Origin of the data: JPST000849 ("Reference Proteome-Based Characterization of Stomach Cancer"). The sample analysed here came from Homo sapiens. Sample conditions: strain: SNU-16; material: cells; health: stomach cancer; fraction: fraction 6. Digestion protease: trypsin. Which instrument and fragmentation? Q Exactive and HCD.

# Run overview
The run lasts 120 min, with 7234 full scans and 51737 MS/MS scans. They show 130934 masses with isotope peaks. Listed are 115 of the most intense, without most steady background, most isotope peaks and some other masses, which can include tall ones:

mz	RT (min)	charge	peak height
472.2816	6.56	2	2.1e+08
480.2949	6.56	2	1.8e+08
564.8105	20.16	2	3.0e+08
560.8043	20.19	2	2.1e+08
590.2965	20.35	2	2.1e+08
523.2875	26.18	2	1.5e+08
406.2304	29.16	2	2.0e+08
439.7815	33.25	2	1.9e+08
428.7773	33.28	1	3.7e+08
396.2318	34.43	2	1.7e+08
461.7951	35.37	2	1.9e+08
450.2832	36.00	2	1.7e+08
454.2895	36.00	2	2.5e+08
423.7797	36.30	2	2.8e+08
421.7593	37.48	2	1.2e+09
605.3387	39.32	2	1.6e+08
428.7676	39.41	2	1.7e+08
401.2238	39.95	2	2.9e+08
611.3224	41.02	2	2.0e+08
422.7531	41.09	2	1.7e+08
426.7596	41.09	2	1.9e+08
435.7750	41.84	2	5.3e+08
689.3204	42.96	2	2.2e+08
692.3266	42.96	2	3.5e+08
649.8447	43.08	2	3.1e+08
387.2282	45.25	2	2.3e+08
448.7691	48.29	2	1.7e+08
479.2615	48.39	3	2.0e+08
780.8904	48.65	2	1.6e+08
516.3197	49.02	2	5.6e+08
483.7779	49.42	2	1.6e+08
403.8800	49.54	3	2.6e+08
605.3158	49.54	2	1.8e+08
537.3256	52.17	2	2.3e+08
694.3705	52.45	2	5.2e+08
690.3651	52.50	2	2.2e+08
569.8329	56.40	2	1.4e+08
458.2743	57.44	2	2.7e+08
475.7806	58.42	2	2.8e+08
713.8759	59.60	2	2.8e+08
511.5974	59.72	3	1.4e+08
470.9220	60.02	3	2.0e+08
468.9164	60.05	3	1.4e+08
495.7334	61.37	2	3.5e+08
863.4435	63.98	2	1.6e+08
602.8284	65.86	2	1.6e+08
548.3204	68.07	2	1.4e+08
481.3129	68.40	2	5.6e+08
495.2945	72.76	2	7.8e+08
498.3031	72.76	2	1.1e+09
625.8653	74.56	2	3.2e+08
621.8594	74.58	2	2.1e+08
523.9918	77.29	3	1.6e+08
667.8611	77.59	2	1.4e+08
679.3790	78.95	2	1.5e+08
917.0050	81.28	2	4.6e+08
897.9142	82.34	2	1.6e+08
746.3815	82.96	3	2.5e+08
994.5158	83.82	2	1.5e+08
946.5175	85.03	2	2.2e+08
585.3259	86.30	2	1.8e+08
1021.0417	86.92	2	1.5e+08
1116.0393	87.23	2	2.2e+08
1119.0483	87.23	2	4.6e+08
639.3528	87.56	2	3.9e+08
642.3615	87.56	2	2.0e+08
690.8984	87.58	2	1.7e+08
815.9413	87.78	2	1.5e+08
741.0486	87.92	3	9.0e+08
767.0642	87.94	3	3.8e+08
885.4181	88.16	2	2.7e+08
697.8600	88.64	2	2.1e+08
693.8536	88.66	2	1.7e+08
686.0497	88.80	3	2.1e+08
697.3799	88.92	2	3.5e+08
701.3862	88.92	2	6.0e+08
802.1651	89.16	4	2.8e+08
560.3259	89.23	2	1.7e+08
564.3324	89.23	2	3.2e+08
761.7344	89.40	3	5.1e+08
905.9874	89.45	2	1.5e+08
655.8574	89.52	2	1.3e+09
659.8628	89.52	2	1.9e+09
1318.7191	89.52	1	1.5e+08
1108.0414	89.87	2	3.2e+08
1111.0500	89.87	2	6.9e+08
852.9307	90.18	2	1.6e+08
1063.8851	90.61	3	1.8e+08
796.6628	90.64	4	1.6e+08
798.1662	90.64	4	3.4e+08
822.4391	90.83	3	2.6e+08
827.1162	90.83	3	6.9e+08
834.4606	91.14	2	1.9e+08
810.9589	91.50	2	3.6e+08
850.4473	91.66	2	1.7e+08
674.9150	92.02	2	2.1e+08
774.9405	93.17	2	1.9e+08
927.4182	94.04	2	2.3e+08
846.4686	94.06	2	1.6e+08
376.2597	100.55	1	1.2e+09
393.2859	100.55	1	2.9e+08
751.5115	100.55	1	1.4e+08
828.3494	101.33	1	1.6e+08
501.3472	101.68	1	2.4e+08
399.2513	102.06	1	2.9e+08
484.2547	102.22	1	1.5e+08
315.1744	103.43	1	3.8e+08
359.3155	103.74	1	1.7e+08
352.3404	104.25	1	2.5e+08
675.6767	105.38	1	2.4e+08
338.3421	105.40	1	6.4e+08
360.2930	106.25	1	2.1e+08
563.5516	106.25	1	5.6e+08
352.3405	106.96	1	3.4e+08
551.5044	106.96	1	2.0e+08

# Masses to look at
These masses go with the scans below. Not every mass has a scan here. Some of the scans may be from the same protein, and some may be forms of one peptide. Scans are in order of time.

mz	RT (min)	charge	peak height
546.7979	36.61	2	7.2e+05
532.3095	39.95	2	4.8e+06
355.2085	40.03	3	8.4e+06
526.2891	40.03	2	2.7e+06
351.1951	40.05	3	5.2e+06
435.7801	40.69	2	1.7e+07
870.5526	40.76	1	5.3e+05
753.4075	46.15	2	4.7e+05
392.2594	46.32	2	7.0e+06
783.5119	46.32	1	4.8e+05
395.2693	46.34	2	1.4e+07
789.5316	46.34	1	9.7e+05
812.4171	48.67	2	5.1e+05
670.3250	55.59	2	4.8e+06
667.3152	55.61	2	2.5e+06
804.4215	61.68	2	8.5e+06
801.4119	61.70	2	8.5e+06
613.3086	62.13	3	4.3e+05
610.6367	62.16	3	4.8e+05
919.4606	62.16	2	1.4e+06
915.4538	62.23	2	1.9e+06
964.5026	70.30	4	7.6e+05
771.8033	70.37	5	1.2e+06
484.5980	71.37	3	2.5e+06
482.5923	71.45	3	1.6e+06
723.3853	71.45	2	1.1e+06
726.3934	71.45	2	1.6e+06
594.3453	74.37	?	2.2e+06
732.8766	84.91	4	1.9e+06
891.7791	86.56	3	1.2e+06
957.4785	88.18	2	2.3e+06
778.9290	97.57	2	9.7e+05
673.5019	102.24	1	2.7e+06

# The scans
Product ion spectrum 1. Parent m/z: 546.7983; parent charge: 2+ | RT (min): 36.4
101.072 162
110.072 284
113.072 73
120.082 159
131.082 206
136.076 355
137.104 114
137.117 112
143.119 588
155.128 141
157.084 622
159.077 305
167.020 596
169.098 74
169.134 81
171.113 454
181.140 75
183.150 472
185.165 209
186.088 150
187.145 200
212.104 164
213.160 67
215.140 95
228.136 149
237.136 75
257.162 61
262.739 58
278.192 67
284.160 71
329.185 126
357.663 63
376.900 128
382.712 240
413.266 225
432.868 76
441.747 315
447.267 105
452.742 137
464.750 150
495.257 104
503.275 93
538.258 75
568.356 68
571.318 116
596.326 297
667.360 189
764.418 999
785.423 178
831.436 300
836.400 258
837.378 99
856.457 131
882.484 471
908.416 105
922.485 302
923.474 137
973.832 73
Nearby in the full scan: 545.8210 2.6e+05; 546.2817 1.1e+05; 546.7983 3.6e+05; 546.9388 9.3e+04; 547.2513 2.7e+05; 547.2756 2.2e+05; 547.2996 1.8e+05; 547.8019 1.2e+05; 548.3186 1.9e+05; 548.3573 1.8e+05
Best candidate: AVGTPAGGGFPR[Label:13C(6)]
Match probability: 0.99
Ion assignments:
  120.082 imm F
  143.119 a2
  171.113 b2
  181.140 y1
  186.088 int. AGG
  228.136 b3
  278.192 y2
  329.185 b4
  382.712 y8 2+
  452.742 y10-H2O 2+
  596.326 y6
  667.360 y7
  764.418 y8
  922.485 y10

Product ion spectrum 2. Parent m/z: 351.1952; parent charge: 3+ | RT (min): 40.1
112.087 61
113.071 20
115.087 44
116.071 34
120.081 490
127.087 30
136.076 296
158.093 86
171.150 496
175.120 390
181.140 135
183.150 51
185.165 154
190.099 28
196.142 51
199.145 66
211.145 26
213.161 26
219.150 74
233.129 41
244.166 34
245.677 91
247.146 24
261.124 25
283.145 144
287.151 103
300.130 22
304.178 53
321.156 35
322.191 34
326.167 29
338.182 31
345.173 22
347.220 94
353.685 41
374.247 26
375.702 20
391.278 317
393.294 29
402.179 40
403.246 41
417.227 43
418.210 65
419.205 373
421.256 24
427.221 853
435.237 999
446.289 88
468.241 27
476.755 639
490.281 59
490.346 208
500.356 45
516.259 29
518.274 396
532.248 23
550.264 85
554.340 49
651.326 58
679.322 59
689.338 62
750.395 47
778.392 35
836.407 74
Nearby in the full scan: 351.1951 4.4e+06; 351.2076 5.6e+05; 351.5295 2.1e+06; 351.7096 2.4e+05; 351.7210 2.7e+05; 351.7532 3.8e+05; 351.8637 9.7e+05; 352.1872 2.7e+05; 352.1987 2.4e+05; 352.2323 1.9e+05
Best candidate: VVFRDPYR
Match probability: 0.99
Ion assignments:
  112.087 imm R-NH3
  120.081 imm F
  136.076 imm Y
  158.093 y1-NH3
  171.150 a2
  175.120 y1
  199.145 b2
  219.150 int. VF-CO
  233.129 int. PY-CO
  247.146 int. VF
  261.124 int. PY
  304.178 int. FR
  321.156 y2-NH3
  338.182 y2
  345.173 y5-NH3 2+
  353.685 y5 2+
  403.246 int. VFR
  417.227 y3-H2O
  418.210 y3-NH3
  419.205 int. FRD
  427.221 y6 2+
  435.237 y3
  468.241 y7-NH3 2+
  476.755 y7 2+
  516.259 int. FRDP
  518.274 int. VFRD
  532.248 y4-H2O
  550.264 y4
  689.338 y5-NH3
  836.407 y6-NH3

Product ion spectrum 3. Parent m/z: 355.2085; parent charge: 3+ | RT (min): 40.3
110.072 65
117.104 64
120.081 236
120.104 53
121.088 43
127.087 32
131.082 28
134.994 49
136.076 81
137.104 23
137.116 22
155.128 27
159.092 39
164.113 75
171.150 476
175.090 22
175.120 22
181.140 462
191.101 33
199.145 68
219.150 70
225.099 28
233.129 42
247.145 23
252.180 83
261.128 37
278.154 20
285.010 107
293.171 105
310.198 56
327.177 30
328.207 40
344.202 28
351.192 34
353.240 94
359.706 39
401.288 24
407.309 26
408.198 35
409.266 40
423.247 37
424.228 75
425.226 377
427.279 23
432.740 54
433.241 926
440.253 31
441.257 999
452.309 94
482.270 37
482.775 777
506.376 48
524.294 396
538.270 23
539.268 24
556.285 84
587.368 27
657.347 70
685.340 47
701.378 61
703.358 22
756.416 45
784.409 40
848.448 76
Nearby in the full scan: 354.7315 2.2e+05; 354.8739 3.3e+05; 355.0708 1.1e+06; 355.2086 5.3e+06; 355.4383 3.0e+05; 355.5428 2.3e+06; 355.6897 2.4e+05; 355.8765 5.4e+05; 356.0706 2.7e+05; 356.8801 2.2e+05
Against scan 2, this peptide measures about 12.04 Da heavier. The peaks in common include that scan's b2. Moved by the same mass, divided by the ion's charge: scan 2's y5 2+ to 359.706, y6 2+ to 433.241, y7 2+ to 482.775.
Best candidate: VVFR[Label:13C(6)]DPYR[Label:13C(6)]
Match probability: 0.99
Ion assignments:
  120.081 imm F
  136.076 imm Y
  164.113 y1-NH3
  171.150 a2
  181.140 y1
  199.145 b2
  219.150 int. VF-CO
  247.145 int. VF
  278.154 int. R[Label:13C(6)]D
  310.198 int. FR[Label:13C(6)]
  327.177 y2-NH3
  344.202 y2
  351.192 y5-NH3 2+
  359.706 y5 2+
  409.266 int. VFR[Label:13C(6)]
  423.247 y3-H2O
  424.228 y3-NH3
  425.226 int. FR[Label:13C(6)]D
  433.241 y6 2+
  441.257 y3
  482.775 y7 2+
  524.294 int. VFR[Label:13C(6)]D
  538.270 y4-H2O
  556.285 y4
  701.378 y5-NH3
  848.448 y6-NH3

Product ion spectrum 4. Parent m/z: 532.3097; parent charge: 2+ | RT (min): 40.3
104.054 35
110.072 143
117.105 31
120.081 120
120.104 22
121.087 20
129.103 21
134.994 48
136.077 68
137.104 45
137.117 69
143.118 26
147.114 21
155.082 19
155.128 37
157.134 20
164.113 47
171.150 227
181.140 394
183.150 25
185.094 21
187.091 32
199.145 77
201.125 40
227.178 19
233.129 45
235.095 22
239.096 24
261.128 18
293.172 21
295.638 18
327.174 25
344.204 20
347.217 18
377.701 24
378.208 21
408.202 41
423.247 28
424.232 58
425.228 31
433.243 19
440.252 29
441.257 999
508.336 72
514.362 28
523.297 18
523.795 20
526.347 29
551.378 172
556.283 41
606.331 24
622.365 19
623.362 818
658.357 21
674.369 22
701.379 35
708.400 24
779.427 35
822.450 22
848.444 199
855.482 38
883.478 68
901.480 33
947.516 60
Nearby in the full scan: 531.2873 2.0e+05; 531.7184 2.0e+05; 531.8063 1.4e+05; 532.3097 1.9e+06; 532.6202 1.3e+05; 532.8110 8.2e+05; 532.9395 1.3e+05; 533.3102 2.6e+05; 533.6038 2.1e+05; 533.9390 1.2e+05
Same neutral mass as scan 3, in a different charge state and at about the same time. Shared peaks include that scan's b2, y1, y2, y3, y4 and y6 2+.
Best candidate: VVFR[Label:13C(6)]DPYR[Label:13C(6)]
Match probability: 0.99
Ion assignments:
  120.081 imm F
  136.077 imm Y
  164.113 y1-NH3
  171.150 a2
  181.140 y1
  199.145 b2
  327.174 y2-NH3
  344.204 y2
  423.247 y3-H2O
  424.232 y3-NH3
  425.228 int. FR[Label:13C(6)]D
  433.243 y6 2+
  441.257 y3
  508.336 b4
  523.297 precursor-H2O 2+
  523.795 precursor-NH3 2+
  556.283 y4
  606.331 b5-NH3
  623.362 b5
  701.379 y5-NH3
  848.444 y6-NH3
  855.482 a7
  883.478 b7
  947.516 y7-NH3

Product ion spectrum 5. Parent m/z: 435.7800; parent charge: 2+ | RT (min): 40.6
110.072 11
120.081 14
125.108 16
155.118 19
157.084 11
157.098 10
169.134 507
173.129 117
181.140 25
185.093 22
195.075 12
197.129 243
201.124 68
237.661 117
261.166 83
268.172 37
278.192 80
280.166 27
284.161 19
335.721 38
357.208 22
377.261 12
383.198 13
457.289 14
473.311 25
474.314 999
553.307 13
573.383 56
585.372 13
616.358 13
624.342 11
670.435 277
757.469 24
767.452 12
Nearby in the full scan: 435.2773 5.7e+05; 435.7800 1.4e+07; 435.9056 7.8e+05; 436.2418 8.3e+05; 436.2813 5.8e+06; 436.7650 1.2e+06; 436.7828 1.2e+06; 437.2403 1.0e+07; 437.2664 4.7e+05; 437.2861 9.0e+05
Best candidate: LSPVPVPR[Label:13C(6)]
Match probability: 0.99
Ion assignments:
  157.098 int. SP-CO
  169.134 int. PV-CO
  173.129 a2
  181.140 y1
  185.093 int. SP
  197.129 int. PV
  201.124 b2
  237.661 y4 2+
  261.166 y2-NH3
  278.192 y2
  280.166 b3-H2O
  284.161 int. SPV
  335.721 y6 2+
  377.261 y3
  457.289 y4-NH3
  474.314 y4
  573.383 y5
  670.435 y6
  757.469 y7

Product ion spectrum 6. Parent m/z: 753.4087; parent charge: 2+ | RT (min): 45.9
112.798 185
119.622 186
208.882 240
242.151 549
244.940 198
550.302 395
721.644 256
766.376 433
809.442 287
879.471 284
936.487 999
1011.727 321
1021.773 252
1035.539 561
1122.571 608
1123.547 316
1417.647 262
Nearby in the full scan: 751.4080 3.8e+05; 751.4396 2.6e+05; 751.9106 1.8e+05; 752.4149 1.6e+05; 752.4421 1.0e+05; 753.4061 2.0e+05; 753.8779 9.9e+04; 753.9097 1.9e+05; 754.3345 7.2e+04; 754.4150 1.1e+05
Best candidate: AAVAASVGLSEGPAGSR[Label:13C(6)]
Match probability: 0.90
Ion assignments:
  242.151 b3
  550.302 y6
  766.376 y8
  809.442 b10-H2O
  879.471 y9
  936.487 y10
  1035.539 y11
  1122.571 y12

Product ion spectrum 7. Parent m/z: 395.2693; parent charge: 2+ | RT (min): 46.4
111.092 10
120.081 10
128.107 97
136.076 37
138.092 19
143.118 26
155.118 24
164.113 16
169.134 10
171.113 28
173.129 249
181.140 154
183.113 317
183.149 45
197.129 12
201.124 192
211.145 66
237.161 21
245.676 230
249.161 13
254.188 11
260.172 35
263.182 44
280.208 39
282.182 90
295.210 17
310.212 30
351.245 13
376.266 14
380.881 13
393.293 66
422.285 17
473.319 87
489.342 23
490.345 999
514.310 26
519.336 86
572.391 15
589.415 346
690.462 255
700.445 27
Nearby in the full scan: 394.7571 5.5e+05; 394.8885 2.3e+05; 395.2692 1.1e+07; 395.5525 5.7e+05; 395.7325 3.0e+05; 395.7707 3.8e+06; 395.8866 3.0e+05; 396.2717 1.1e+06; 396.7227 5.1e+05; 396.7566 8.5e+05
Best candidate: VTVPLVR[Label:13C(6)]
Match probability: 0.99
Ion assignments:
  164.113 y1-NH3
  169.134 int. VP-CO
  173.129 a2
  181.140 y1
  183.113 b2-H2O
  183.149 int. PL-CO
  197.129 int. VP
  201.124 b2
  211.145 int. PL
  237.161 y4-NH3 2+
  245.676 y4 2+
  263.182 y2-NH3
  280.208 y2
  282.182 b3-H2O
  295.210 y5 2+
  310.212 int. VPL
  376.266 y3-NH3
  393.293 y3
  473.319 y4-NH3
  490.345 y4
  572.391 y5-NH3
  589.415 y5
  690.462 y6

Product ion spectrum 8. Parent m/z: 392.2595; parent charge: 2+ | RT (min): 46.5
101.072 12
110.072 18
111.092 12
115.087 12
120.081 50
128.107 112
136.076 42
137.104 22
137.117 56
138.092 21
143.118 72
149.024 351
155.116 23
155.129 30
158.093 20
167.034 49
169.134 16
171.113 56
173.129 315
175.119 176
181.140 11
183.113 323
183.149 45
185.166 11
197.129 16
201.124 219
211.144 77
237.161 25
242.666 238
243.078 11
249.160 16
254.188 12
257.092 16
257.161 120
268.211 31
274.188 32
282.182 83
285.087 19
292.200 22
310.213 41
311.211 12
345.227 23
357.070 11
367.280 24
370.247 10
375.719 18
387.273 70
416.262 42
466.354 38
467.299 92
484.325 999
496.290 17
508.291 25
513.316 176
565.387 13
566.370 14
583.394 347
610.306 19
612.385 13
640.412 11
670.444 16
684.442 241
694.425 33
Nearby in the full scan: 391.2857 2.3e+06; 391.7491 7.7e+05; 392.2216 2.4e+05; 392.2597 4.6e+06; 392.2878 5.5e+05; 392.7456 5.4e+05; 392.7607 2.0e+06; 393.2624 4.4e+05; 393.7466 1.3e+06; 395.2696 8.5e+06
Compared with scan 7, this peptide measures about 6.02 Da lighter. Recurring here: that scan's b2. Shifted by that mass, divided by the ion's charge: that scan's y1 to 175.119, y2 to 274.188, y3 to 387.273, y4 to 484.325, y4 2+ to 242.666.
Best candidate: VTVPLVR
Match probability: 0.99
Ion assignments:
  158.093 y1-NH3
  169.134 int. VP-CO
  173.129 a2
  175.119 y1
  183.113 b2-H2O
  183.149 int. PL-CO
  197.129 int. VP
  201.124 b2
  211.144 int. PL
  242.666 y4 2+
  257.161 y2-NH3
  274.188 y2
  282.182 b3-H2O
  292.200 y5 2+
  310.213 int. VPL
  370.247 y3-NH3
  387.273 y3
  467.299 y4-NH3
  484.325 y4
  566.370 y5-NH3
  583.394 y5
  684.442 y6

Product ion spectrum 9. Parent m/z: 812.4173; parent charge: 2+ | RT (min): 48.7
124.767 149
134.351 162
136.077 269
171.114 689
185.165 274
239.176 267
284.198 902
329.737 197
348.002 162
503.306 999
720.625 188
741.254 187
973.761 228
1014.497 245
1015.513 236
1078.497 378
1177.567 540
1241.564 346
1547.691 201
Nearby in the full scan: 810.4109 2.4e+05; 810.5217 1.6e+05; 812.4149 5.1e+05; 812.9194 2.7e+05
Best candidate: VALVYGQM[Oxidation]NEPPGAR[Label:13C(6)]
Match probability: 0.90
Ion assignments:
  136.077 imm Y
  171.114 b2
  284.198 b3
  503.306 y5
  1078.497 y10
  1177.567 y11-CH4SO
  1241.564 y11

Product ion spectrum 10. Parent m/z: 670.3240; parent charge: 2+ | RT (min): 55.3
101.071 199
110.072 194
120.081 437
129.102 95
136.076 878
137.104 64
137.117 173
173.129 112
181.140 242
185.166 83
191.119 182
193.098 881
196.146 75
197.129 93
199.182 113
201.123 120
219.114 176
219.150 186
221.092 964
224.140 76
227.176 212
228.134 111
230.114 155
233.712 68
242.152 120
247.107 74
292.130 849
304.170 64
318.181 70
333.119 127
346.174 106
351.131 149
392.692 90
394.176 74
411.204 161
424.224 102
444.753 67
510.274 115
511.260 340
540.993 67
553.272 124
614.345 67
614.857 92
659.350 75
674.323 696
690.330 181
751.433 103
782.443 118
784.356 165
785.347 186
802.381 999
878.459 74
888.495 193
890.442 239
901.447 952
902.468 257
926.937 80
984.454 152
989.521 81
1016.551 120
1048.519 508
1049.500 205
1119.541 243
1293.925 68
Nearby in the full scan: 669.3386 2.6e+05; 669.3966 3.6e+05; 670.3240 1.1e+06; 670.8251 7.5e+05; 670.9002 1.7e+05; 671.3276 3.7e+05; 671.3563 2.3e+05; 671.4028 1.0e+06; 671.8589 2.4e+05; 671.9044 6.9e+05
Best candidate: GYAFVQYSNER[Label:13C(6)]
Match probability: 0.99
Ion assignments:
  101.071 imm Q
  120.081 imm F
  136.076 imm Y
  181.140 y1
  191.119 int. AF-CO
  193.098 a2
  219.114 int. AF
  221.092 b2
  228.134 int. VQ
  292.130 b3
  318.181 int. AFV
  392.692 y6-H2O 2+
  424.224 y3
  511.260 y4
  674.323 y5
  785.347 y6-NH3
  802.381 y6
  901.447 y7
  1048.519 y8

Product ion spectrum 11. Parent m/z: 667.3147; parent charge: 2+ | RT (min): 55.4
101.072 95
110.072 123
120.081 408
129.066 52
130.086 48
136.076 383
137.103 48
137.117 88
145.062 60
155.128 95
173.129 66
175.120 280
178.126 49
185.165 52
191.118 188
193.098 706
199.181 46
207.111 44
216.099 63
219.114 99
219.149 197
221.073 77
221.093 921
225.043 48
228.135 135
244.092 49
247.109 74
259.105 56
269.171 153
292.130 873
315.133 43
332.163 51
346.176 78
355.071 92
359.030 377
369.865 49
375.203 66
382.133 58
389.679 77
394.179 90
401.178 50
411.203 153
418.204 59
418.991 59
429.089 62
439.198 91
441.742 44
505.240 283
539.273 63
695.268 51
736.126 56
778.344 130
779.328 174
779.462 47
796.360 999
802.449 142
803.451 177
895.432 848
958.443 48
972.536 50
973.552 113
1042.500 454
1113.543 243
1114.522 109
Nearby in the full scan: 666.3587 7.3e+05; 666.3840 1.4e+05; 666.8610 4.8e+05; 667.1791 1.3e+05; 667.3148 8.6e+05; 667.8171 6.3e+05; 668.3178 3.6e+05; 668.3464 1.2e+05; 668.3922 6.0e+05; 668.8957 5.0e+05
Compared with scan 10, the neutral mass is about 6.02 Da lighter. Shared peaks include that scan's b2 and b3. Moved by the same mass: that scan's y1 to 175.120, y3 to 418.204, y4 to 505.240, y6 to 796.360, y7 to 895.432.
Best candidate: GYAFVQYSNER
Match probability: 0.99
Ion assignments:
  101.072 imm Q
  120.081 imm F
  136.076 imm Y
  175.120 y1
  191.118 int. AF-CO
  193.098 a2
  216.099 int. NE-CO
  219.114 int. AF
  221.093 b2
  228.135 int. VQ
  244.092 int. NE
  292.130 b3
  375.203 int. FVQ
  389.679 y6-H2O 2+
  401.178 y3-NH3
  411.203 a4
  418.204 y3
  439.198 b4
  505.240 y4
  778.344 y6-H2O
  779.328 y6-NH3
  796.360 y6
  895.432 y7
  1042.500 y8
  1113.543 y9

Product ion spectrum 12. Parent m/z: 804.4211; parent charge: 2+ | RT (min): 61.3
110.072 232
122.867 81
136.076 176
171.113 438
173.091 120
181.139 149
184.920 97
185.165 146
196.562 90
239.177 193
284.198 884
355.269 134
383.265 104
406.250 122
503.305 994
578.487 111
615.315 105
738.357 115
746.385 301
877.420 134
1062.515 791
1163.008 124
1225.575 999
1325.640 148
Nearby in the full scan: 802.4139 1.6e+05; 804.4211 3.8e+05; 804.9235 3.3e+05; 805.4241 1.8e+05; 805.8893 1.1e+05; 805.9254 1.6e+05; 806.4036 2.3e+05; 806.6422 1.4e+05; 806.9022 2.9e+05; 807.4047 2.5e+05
Compared with scan 9, the neutral mass is about 15.99 Da lighter. The peaks in common include that scan's b2, b3 and y5. Moved by the same mass: that scan's y10 to 1062.515, y11 to 1225.575.
Best candidate: VALVYGQMNEPPGAR[Label:13C(6)]
Match probability: 0.99
Ion assignments:
  136.076 imm Y
  171.113 b2
  181.139 y1
  284.198 b3
  355.269 a4
  383.265 b4
  406.250 y4
  503.305 y5
  615.315 y6-NH3
  746.385 y7
  877.420 y8
  1062.515 y10
  1225.575 y11

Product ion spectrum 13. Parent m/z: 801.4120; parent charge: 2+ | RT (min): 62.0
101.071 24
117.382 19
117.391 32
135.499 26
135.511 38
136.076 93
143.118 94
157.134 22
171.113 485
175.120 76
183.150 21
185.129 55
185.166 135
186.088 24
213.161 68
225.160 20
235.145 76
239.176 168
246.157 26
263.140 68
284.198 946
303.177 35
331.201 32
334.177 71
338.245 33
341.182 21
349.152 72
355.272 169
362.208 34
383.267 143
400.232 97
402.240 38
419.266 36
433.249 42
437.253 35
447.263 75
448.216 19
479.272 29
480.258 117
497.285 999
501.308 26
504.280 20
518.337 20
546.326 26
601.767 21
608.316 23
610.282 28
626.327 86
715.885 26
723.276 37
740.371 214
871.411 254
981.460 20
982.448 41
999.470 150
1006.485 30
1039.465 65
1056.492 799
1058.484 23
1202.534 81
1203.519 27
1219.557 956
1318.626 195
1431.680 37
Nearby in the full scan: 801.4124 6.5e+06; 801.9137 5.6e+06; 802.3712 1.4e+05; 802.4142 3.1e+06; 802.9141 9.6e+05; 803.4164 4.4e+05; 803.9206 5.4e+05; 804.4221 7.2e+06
Compared with scan 12, the neutral mass is about 6.02 Da lighter. Shared peaks include scan 12's b2, b3 and b4. Moved by the same mass: scan 12's y1 to 175.120, y4 to 400.232, y5 to 497.285, y7 to 740.371, y8 to 871.411.
Best candidate: VALVYGQMNEPPGAR
Match probability: 0.99
Ion assignments:
  101.071 imm Q
  136.076 imm Y
  143.118 a2
  157.134 int. AL-CO
  171.113 b2
  175.120 y1
  185.129 int. AL
  185.166 int. LV-CO
  186.088 int. GQ
  213.161 int. LV
  235.145 int. VY-CO
  246.157 y2
  263.140 int. VY
  284.198 b3
  303.177 y3
  349.152 int. YGQ
  355.272 a4
  383.267 b4
  400.232 y4
  433.249 int. LVYG
  447.263 int. ALVY
  480.258 y5-NH3
  497.285 y5
  518.337 a5
  546.326 b5
  601.767 y11-NH3 2+
  608.316 y6-H2O
  610.282 y11 2+
  626.327 y6
  740.371 y7
  871.411 y8
  981.460 y9-H2O
  982.448 y9-NH3
  999.470 y9
  1039.465 y10-NH3
  1056.492 y10
  1202.534 y11-NH3
  1219.557 y11
  1318.626 y12

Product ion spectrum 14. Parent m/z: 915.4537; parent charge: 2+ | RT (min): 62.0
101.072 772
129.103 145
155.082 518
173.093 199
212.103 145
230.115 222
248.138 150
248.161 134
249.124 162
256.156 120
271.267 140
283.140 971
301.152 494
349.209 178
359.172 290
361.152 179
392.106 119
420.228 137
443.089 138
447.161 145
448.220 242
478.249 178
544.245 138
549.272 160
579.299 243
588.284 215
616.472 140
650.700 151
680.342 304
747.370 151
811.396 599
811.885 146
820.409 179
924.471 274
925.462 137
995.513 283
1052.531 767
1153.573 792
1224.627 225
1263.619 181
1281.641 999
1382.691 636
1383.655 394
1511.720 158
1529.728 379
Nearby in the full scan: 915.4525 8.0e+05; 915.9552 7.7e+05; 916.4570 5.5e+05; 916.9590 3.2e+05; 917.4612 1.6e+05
Best candidate: ATQFTGATGAIMTTETTK
Match probability: 0.99
Ion assignments:
  101.072 imm Q
  129.103 y1-H2O
  155.082 b2-H2O
  173.093 b2
  212.103 int. TQ-H2O
  230.115 int. TQ
  248.161 y2
  249.124 int. FT
  283.140 b3-H2O
  301.152 b3
  349.209 y3
  420.228 a4
  448.220 b4
  478.249 y4
  549.272 b5
  579.299 y5
  588.284 b6-H2O
  680.342 y6
  811.396 y7
  820.409 y16-H2O 2+
  924.471 y8
  995.513 y9
  1052.531 y10
  1153.573 y11
  1224.627 y12
  1263.619 y13-H2O
  1281.641 y13
  1382.691 y14
  1511.720 y15-H2O
  1529.728 y15

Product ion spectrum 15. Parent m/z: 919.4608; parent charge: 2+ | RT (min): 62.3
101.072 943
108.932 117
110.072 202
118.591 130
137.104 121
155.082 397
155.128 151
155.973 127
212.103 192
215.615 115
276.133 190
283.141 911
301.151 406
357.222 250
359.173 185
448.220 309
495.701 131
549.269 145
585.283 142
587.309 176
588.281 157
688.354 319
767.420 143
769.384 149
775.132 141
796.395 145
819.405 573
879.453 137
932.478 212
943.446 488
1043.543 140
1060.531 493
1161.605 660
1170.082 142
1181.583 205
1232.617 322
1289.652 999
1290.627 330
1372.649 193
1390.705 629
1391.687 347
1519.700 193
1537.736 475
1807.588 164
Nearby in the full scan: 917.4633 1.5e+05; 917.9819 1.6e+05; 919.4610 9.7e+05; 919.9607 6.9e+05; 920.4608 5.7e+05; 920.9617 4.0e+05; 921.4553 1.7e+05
Against scan 14, this peptide measures about 8.01 Da heavier. Recurring here: scan 14's b3, b4 and b5. Moved by the same mass: scan 14's y3 to 357.222, y5 to 587.309, y6 to 688.354, y7 to 819.405, y8 to 932.478.
Best candidate: ATQFTGATGAIMTTETTK[Label:13C(6)15N(2)]
Match probability: 0.99
Ion assignments:
  101.072 imm Q
  155.082 b2-H2O
  155.128 y1
  276.133 int. QF
  283.141 b3-H2O
  301.151 b3
  357.222 y3
  448.220 b4
  549.269 b5
  587.309 y5
  588.281 b6-H2O
  688.354 y6
  769.384 y15 2+
  819.405 y7
  932.478 y8
  1060.531 y10
  1161.605 y11
  1232.617 y12
  1289.652 y13
  1390.705 y14
  1537.736 y15

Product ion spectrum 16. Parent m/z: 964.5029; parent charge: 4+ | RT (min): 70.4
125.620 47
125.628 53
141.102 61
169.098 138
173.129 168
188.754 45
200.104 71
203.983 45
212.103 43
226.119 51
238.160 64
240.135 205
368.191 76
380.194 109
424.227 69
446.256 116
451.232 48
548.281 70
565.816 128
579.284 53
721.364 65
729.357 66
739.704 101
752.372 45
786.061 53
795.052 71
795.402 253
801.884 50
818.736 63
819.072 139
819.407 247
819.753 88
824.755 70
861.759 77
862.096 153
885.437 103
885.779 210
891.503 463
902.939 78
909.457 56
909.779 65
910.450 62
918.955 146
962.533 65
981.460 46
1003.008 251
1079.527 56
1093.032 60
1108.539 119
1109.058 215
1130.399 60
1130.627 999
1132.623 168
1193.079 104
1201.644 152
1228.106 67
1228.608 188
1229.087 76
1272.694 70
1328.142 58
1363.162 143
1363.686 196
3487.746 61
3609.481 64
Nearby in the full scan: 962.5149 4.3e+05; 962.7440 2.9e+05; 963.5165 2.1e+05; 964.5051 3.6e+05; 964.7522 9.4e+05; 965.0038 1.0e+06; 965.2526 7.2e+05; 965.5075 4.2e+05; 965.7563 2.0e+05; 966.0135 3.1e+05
Best candidate: SLPQGHFQER[Label:13C(6)]PETHSVPAPGGPAAQAAPAAPGLSLGEGR[Label:13C(6)]
Match probability: 0.90
Ion assignments:
  141.102 int. PA-CO
  169.098 int. PA
  173.129 a2
  200.104 int. AQ
  212.103 int. PGG
  226.119 int. PQ
  238.160 y2
  240.135 int. PAA
  368.191 int. PAAQ
  380.194 int. PAPGG
  424.227 y4
  446.256 y9 2+
  451.232 int. PGGPAA
  565.816 y12 2+
  795.402 b23 3+
  819.072 b24 3+
  819.407 b24 3+ isotope
  861.759 b25 3+
  862.096 b25 3+ isotope
  885.437 b26 3+
  885.779 b26 3+ isotope
  891.503 y9
  910.450 b16-NH3 2+
  918.955 b16 2+
  962.533 y10
  1003.008 b18 2+
  1108.539 b21 2+
  1130.627 y12
  1201.644 y13
  1228.106 b24 2+
  1228.608 b24 2+ isotope
  1272.694 y14
  1363.162 b27 2+

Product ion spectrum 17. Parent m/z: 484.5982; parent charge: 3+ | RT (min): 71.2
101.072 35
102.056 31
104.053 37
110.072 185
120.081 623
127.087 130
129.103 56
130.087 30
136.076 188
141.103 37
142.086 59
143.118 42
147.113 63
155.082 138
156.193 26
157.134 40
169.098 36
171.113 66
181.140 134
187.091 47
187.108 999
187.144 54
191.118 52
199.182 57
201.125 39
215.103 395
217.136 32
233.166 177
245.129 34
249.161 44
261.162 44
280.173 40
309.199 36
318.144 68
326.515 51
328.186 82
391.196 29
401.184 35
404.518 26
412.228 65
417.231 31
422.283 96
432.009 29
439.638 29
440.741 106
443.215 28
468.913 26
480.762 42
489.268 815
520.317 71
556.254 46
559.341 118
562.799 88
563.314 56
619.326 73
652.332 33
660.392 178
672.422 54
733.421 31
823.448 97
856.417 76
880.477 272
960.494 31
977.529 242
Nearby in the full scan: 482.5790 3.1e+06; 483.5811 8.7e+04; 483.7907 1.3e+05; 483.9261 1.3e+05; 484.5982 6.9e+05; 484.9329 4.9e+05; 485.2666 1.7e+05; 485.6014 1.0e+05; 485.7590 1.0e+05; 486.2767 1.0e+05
Best candidate: DVLFPGYTHLQR[Label:13C(6)]
Match probability: 0.99
Ion assignments:
  101.072 imm Q
  110.072 imm H
  120.081 imm F
  127.087 int. PG-CO
  136.076 imm Y
  155.082 int. PG
  181.140 y1
  187.108 a2
  215.103 b2
  217.136 int. FP-CO
  233.166 int. LF-CO
  245.129 int. FP
  261.162 int. LF
  280.173 y4 2+
  309.199 y2
  318.144 int. PGY
  328.186 b3
  412.228 y6 2+
  422.283 y3
  440.741 y7 2+
  480.762 y8-NH3 2+
  489.268 y8 2+
  556.254 int. PGYTH
  559.341 y4
  562.799 y9 2+
  660.392 y5
  823.448 y6
  880.477 y7
  960.494 y8-NH3
  977.529 y8

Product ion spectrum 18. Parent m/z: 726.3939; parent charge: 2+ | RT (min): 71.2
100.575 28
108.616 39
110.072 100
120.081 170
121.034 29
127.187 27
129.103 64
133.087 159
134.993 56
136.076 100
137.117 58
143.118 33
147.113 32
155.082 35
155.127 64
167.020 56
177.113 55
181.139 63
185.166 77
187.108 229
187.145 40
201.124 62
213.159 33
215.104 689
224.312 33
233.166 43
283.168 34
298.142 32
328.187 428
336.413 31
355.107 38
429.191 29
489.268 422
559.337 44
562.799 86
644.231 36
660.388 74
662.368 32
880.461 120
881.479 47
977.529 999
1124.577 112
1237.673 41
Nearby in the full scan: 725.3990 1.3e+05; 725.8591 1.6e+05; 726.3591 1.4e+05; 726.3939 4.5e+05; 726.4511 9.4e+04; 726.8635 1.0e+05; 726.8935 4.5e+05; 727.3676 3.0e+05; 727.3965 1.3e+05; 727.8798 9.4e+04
Same neutral mass as scan 17, in a different charge state and at about the same time. Shared peaks include scan 17's b3, y1, y4, y5, y7, y8, y8 2+ and y9 2+.
Best candidate: DVLFPGYTHLQR[Label:13C(6)]
Match probability: 0.99
Ion assignments:
  110.072 imm H
  120.081 imm F
  136.076 imm Y
  155.082 int. PG
  181.139 y1
  185.166 int. VL-CO
  187.108 a2
  213.159 int. VL
  215.104 b2
  328.187 b3
  489.268 y8 2+
  559.337 y4
  562.799 y9 2+
  660.388 y5
  880.461 y7
  977.529 y8
  1124.577 y9
  1237.673 y10

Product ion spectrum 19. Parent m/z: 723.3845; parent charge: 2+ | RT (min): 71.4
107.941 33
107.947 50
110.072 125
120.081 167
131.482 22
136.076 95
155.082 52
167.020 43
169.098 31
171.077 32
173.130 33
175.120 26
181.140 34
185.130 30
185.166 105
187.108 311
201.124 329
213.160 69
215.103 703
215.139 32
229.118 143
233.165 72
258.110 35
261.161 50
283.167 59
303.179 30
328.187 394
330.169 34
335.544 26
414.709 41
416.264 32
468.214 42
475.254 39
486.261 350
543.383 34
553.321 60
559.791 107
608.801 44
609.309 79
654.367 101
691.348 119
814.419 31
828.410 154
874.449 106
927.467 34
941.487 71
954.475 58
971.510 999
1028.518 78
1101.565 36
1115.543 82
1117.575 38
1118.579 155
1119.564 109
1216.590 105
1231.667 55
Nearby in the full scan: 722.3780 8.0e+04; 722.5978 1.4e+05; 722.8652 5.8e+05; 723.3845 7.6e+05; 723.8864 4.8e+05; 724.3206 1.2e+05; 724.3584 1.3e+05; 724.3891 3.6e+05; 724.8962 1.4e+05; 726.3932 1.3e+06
Against scan 17, the neutral mass is about 6.02 Da lighter. Recurring here: that scan's b2 and b3. Shifted by that mass: scan 17's y1 to 175.120, y2 to 303.179, y3 to 416.264, y4 to 553.321, y5 to 654.367.
Best candidate: DVLFPGYTHLQR
Match probability: 0.99
Ion assignments:
  110.072 imm H
  120.081 imm F
  136.076 imm Y
  155.082 int. PG
  175.120 y1
  185.166 int. VL-CO
  187.108 a2
  213.160 int. VL
  215.103 b2
  233.165 int. LF-CO
  261.161 int. LF
  303.179 y2
  328.187 b3
  416.264 y3
  475.254 b4
  486.261 y8 2+
  553.321 y4
  559.791 y9 2+
  654.367 y5
  874.449 y7
  954.475 y8-NH3
  971.510 y8
  1101.565 y9-NH3
  1118.579 y9
  1231.667 y10

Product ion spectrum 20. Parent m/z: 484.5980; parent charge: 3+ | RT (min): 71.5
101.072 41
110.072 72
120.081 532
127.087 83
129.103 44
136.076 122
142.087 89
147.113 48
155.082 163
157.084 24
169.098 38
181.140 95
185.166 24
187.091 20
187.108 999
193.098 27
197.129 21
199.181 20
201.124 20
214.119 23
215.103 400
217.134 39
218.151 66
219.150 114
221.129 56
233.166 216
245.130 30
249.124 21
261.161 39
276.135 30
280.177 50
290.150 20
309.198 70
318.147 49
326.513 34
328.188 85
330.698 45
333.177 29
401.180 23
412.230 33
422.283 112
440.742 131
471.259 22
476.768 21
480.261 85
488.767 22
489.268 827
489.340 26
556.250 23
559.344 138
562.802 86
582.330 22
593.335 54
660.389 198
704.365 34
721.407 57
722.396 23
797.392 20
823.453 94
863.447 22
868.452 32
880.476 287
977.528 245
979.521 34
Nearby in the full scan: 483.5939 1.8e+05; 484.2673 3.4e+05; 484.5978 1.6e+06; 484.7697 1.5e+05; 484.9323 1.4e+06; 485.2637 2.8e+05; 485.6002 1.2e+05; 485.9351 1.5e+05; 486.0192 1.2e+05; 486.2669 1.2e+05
The same precursor as scan 17 and at about the same time. Recurring here: scan 17's y5, y6, y6 2+, y7, y7 2+, y8, y8 2+ and y9 2+.
Best candidate: DVLFPGYTHLQR[Label:13C(6)]
Match probability: 0.99
Ion assignments:
  101.072 imm Q
  110.072 imm H
  120.081 imm F
  127.087 int. PG-CO
  136.076 imm Y
  155.082 int. PG
  181.140 y1
  187.108 a2
  215.103 b2
  217.134 int. FP-CO
  233.166 int. LF-CO
  245.130 int. FP
  261.161 int. LF
  280.177 y4 2+
  309.198 y2
  318.147 int. PGY
  328.188 b3
  330.698 y5 2+
  412.230 y6 2+
  422.283 y3
  440.742 y7 2+
  480.261 y8-H2O 2+
  489.268 y8 2+
  556.250 int. PGYTH
  559.344 y4
  562.802 y9 2+
  660.389 y5
  823.453 y6
  863.447 y7-NH3
  880.476 y7
  977.528 y8

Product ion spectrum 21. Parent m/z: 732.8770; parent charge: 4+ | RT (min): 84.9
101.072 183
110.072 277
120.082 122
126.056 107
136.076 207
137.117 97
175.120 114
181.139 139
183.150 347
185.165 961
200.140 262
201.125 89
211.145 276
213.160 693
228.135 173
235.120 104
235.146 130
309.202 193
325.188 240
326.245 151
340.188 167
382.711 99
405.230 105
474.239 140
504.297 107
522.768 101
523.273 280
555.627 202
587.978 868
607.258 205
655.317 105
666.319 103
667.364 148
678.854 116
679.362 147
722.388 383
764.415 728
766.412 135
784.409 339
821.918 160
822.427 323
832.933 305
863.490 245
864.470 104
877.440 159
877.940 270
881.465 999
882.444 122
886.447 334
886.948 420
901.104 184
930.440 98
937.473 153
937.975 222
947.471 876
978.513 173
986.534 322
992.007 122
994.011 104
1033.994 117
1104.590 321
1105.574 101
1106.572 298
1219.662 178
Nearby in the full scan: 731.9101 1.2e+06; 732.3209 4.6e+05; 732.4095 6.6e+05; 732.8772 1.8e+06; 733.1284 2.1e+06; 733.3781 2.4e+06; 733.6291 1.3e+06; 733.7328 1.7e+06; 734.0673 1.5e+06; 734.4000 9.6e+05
Best candidate: VIQPHGGGSNPLEGTQHLQDVPYVMVR
Match probability: 0.99
Ion assignments:
  101.072 imm Q
  110.072 imm H
  136.076 imm Y
  175.120 y1
  183.150 int. PL-CO
  185.165 a2
  211.145 int. PL
  213.160 b2
  235.120 int. PH
  325.188 int. NPL
  340.188 int. PLE
  382.711 y6 2+
  405.230 y3
  474.239 b10 2+
  504.297 y4
  522.768 b11 2+
  667.364 y5
  678.854 y11 2+
  764.415 y6
  784.409 y13-H2O 2+
  821.918 y14 2+
  863.490 y7
  877.440 y15-H2O 2+
  877.940 y15-NH3 2+
  886.447 y15 2+
  886.948 y15 2+ isotope
  930.440 b10-NH3
  947.471 b10
  978.513 y8
  1106.572 y9
  1219.662 y10

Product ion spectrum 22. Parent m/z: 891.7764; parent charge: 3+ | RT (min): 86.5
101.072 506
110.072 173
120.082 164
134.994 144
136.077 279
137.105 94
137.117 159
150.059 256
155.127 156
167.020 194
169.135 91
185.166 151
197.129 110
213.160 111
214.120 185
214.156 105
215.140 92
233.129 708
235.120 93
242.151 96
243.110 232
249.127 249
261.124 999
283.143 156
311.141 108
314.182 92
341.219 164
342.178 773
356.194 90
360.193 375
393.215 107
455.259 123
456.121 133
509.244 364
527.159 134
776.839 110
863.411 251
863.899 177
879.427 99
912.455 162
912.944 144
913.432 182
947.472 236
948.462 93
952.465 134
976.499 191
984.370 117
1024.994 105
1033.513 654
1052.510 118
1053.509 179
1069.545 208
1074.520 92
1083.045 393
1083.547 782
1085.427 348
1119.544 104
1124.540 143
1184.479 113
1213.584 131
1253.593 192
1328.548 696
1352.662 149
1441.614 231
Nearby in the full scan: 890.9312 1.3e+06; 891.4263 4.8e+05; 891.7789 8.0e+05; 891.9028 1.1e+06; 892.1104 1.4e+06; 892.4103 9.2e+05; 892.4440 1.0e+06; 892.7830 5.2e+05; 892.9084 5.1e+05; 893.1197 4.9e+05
Relative to scan 21, this peptide measures about 255.17 Da lighter. Shared peaks include that scan's b2 and b10. Moved by the same mass: that scan's y3 to 150.059 (y1 here), y4 to 249.127 (y2 here), y6 to 509.244 (y4 here).
Best candidate: VIQPHGGGSNPLEGTQHLQDVPYVM
Match probability: 0.90
Ion assignments:
  101.072 imm Q
  110.072 imm H
  136.077 imm Y
  150.059 y1
  185.166 a2
  213.160 b2
  249.127 y2
  341.219 b3
  360.193 int. VPY
  509.244 y4
  947.472 b10
  1024.994 b20-NH3 2+
  1033.513 b20 2+
  1083.045 b21 2+
  1083.547 b21 2+ isotope

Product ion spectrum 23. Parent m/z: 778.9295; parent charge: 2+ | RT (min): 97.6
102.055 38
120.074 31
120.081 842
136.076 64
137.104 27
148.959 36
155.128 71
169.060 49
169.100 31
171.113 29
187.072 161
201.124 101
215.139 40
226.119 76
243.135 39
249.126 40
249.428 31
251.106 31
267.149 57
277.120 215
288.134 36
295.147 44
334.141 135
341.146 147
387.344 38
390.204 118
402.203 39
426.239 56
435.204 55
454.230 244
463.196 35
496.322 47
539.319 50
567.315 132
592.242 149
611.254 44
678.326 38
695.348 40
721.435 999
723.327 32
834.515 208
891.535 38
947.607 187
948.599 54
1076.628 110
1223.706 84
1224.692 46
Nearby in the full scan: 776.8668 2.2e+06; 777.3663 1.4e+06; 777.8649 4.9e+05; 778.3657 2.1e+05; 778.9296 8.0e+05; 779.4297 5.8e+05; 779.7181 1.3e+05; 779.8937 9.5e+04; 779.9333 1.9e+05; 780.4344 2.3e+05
Best candidate: EGFFELIPQDLIK[Label:13C(6)15N(2)]
Match probability: 0.99
Ion assignments:
  102.055 a1
  120.081 imm F
  155.128 y1
  169.060 b2-H2O
  187.072 b2
  215.139 int. EL-CO
  226.119 int. PQ
  243.135 int. EL
  249.126 int. FE-CO
  277.120 int. FE
  334.141 b3
  341.146 int. PQD
  390.204 int. FEL
  454.230 int. IPQD
  463.196 b4-H2O
  496.322 y4
  567.315 int. PQDLI
  592.242 b5-H2O
  721.435 y6
  723.327 b6
  834.515 y7
  947.607 y8
  1076.628 y9
  1223.706 y10

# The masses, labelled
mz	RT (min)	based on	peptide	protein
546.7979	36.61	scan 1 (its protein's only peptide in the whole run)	AVGTPAGGGFPR[Label:13C(6)]	ZFP36L1 (rests on one peptide)
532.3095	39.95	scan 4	VVFR[Label:13C(6)]DPYR[Label:13C(6)]	RPL8
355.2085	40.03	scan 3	VVFR[Label:13C(6)]DPYR[Label:13C(6)]	RPL8
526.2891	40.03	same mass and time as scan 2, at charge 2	VVFRDPYR	RPL8
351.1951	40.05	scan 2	VVFRDPYR	RPL8
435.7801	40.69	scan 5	LSPVPVPR[Label:13C(6)]	RALY
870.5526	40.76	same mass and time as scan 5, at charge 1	LSPVPVPR[Label:13C(6)]	RALY
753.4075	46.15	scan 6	AAVAASVGLSEGPAGSR[Label:13C(6)]	YRDC
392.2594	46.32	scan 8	VTVPLVR	RALY
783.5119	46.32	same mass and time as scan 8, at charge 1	VTVPLVR	RALY
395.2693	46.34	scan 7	VTVPLVR[Label:13C(6)]	RALY
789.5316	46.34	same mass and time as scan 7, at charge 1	VTVPLVR[Label:13C(6)]	RALY
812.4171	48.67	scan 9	VALVYGQM[Oxidation]NEPPGAR[Label:13C(6)]	ATP5F1B
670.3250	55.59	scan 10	GYAFVQYSNER[Label:13C(6)]	RALY
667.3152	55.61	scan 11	GYAFVQYSNER	RALY
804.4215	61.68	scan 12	VALVYGQMNEPPGAR[Label:13C(6)]	ATP5F1B
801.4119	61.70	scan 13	VALVYGQMNEPPGAR	ATP5F1B
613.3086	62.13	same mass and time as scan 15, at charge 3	ATQFTGATGAIMTTETTK[Label:13C(6)15N(2)]	DSG2
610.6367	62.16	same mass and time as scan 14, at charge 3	ATQFTGATGAIMTTETTK	DSG2
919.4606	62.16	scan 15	ATQFTGATGAIMTTETTK[Label:13C(6)15N(2)]	DSG2
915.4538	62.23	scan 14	ATQFTGATGAIMTTETTK	DSG2
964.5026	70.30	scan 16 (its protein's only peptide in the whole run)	SLPQGHFQER[Label:13C(6)]PETHSVPAPGGPAAQAAPAAPGLSLGEGR[Label:13C(6)]	TTF2 (rests on one peptide)
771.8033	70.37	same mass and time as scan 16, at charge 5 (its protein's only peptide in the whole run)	SLPQGHFQER[Label:13C(6)]PETHSVPAPGGPAAQAAPAAPGLSLGEGR[Label:13C(6)]	TTF2 (rests on one peptide)
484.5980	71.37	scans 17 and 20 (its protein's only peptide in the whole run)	DVLFPGYTHLQR[Label:13C(6)]	ASL (rests on one peptide)
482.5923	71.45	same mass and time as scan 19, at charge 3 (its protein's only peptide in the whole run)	DVLFPGYTHLQR	ASL (rests on one peptide)
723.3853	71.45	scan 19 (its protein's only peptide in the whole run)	DVLFPGYTHLQR	ASL (rests on one peptide)
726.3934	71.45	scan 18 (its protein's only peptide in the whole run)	DVLFPGYTHLQR[Label:13C(6)]	ASL (rests on one peptide)
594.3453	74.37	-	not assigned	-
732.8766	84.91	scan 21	VIQPHGGGSNPLEGTQHLQDVPYVMVR	DSG2
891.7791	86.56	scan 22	VIQPHGGGSNPLEGTQHLQDVPYVM	DSG2
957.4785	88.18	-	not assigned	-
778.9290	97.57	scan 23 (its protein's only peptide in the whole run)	EGFFELIPQDLIK[Label:13C(6)15N(2)]	NEDD4 (rests on one peptide)
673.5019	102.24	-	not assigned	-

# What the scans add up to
- Scans 5, 7, 8, 10 and 11: 3 peptides of RNA-binding protein Raly (RALY, Q9UKM9). These scans cover residues 56-66, 134-141 and 150-156 of its 306 residues.
- Scans 14, 15, 21 and 22: 3 peptides of Desmoglein-2 (DSG2, Q14126). These scans cover residues 729-746 and 991-1017 of its 1118 residues.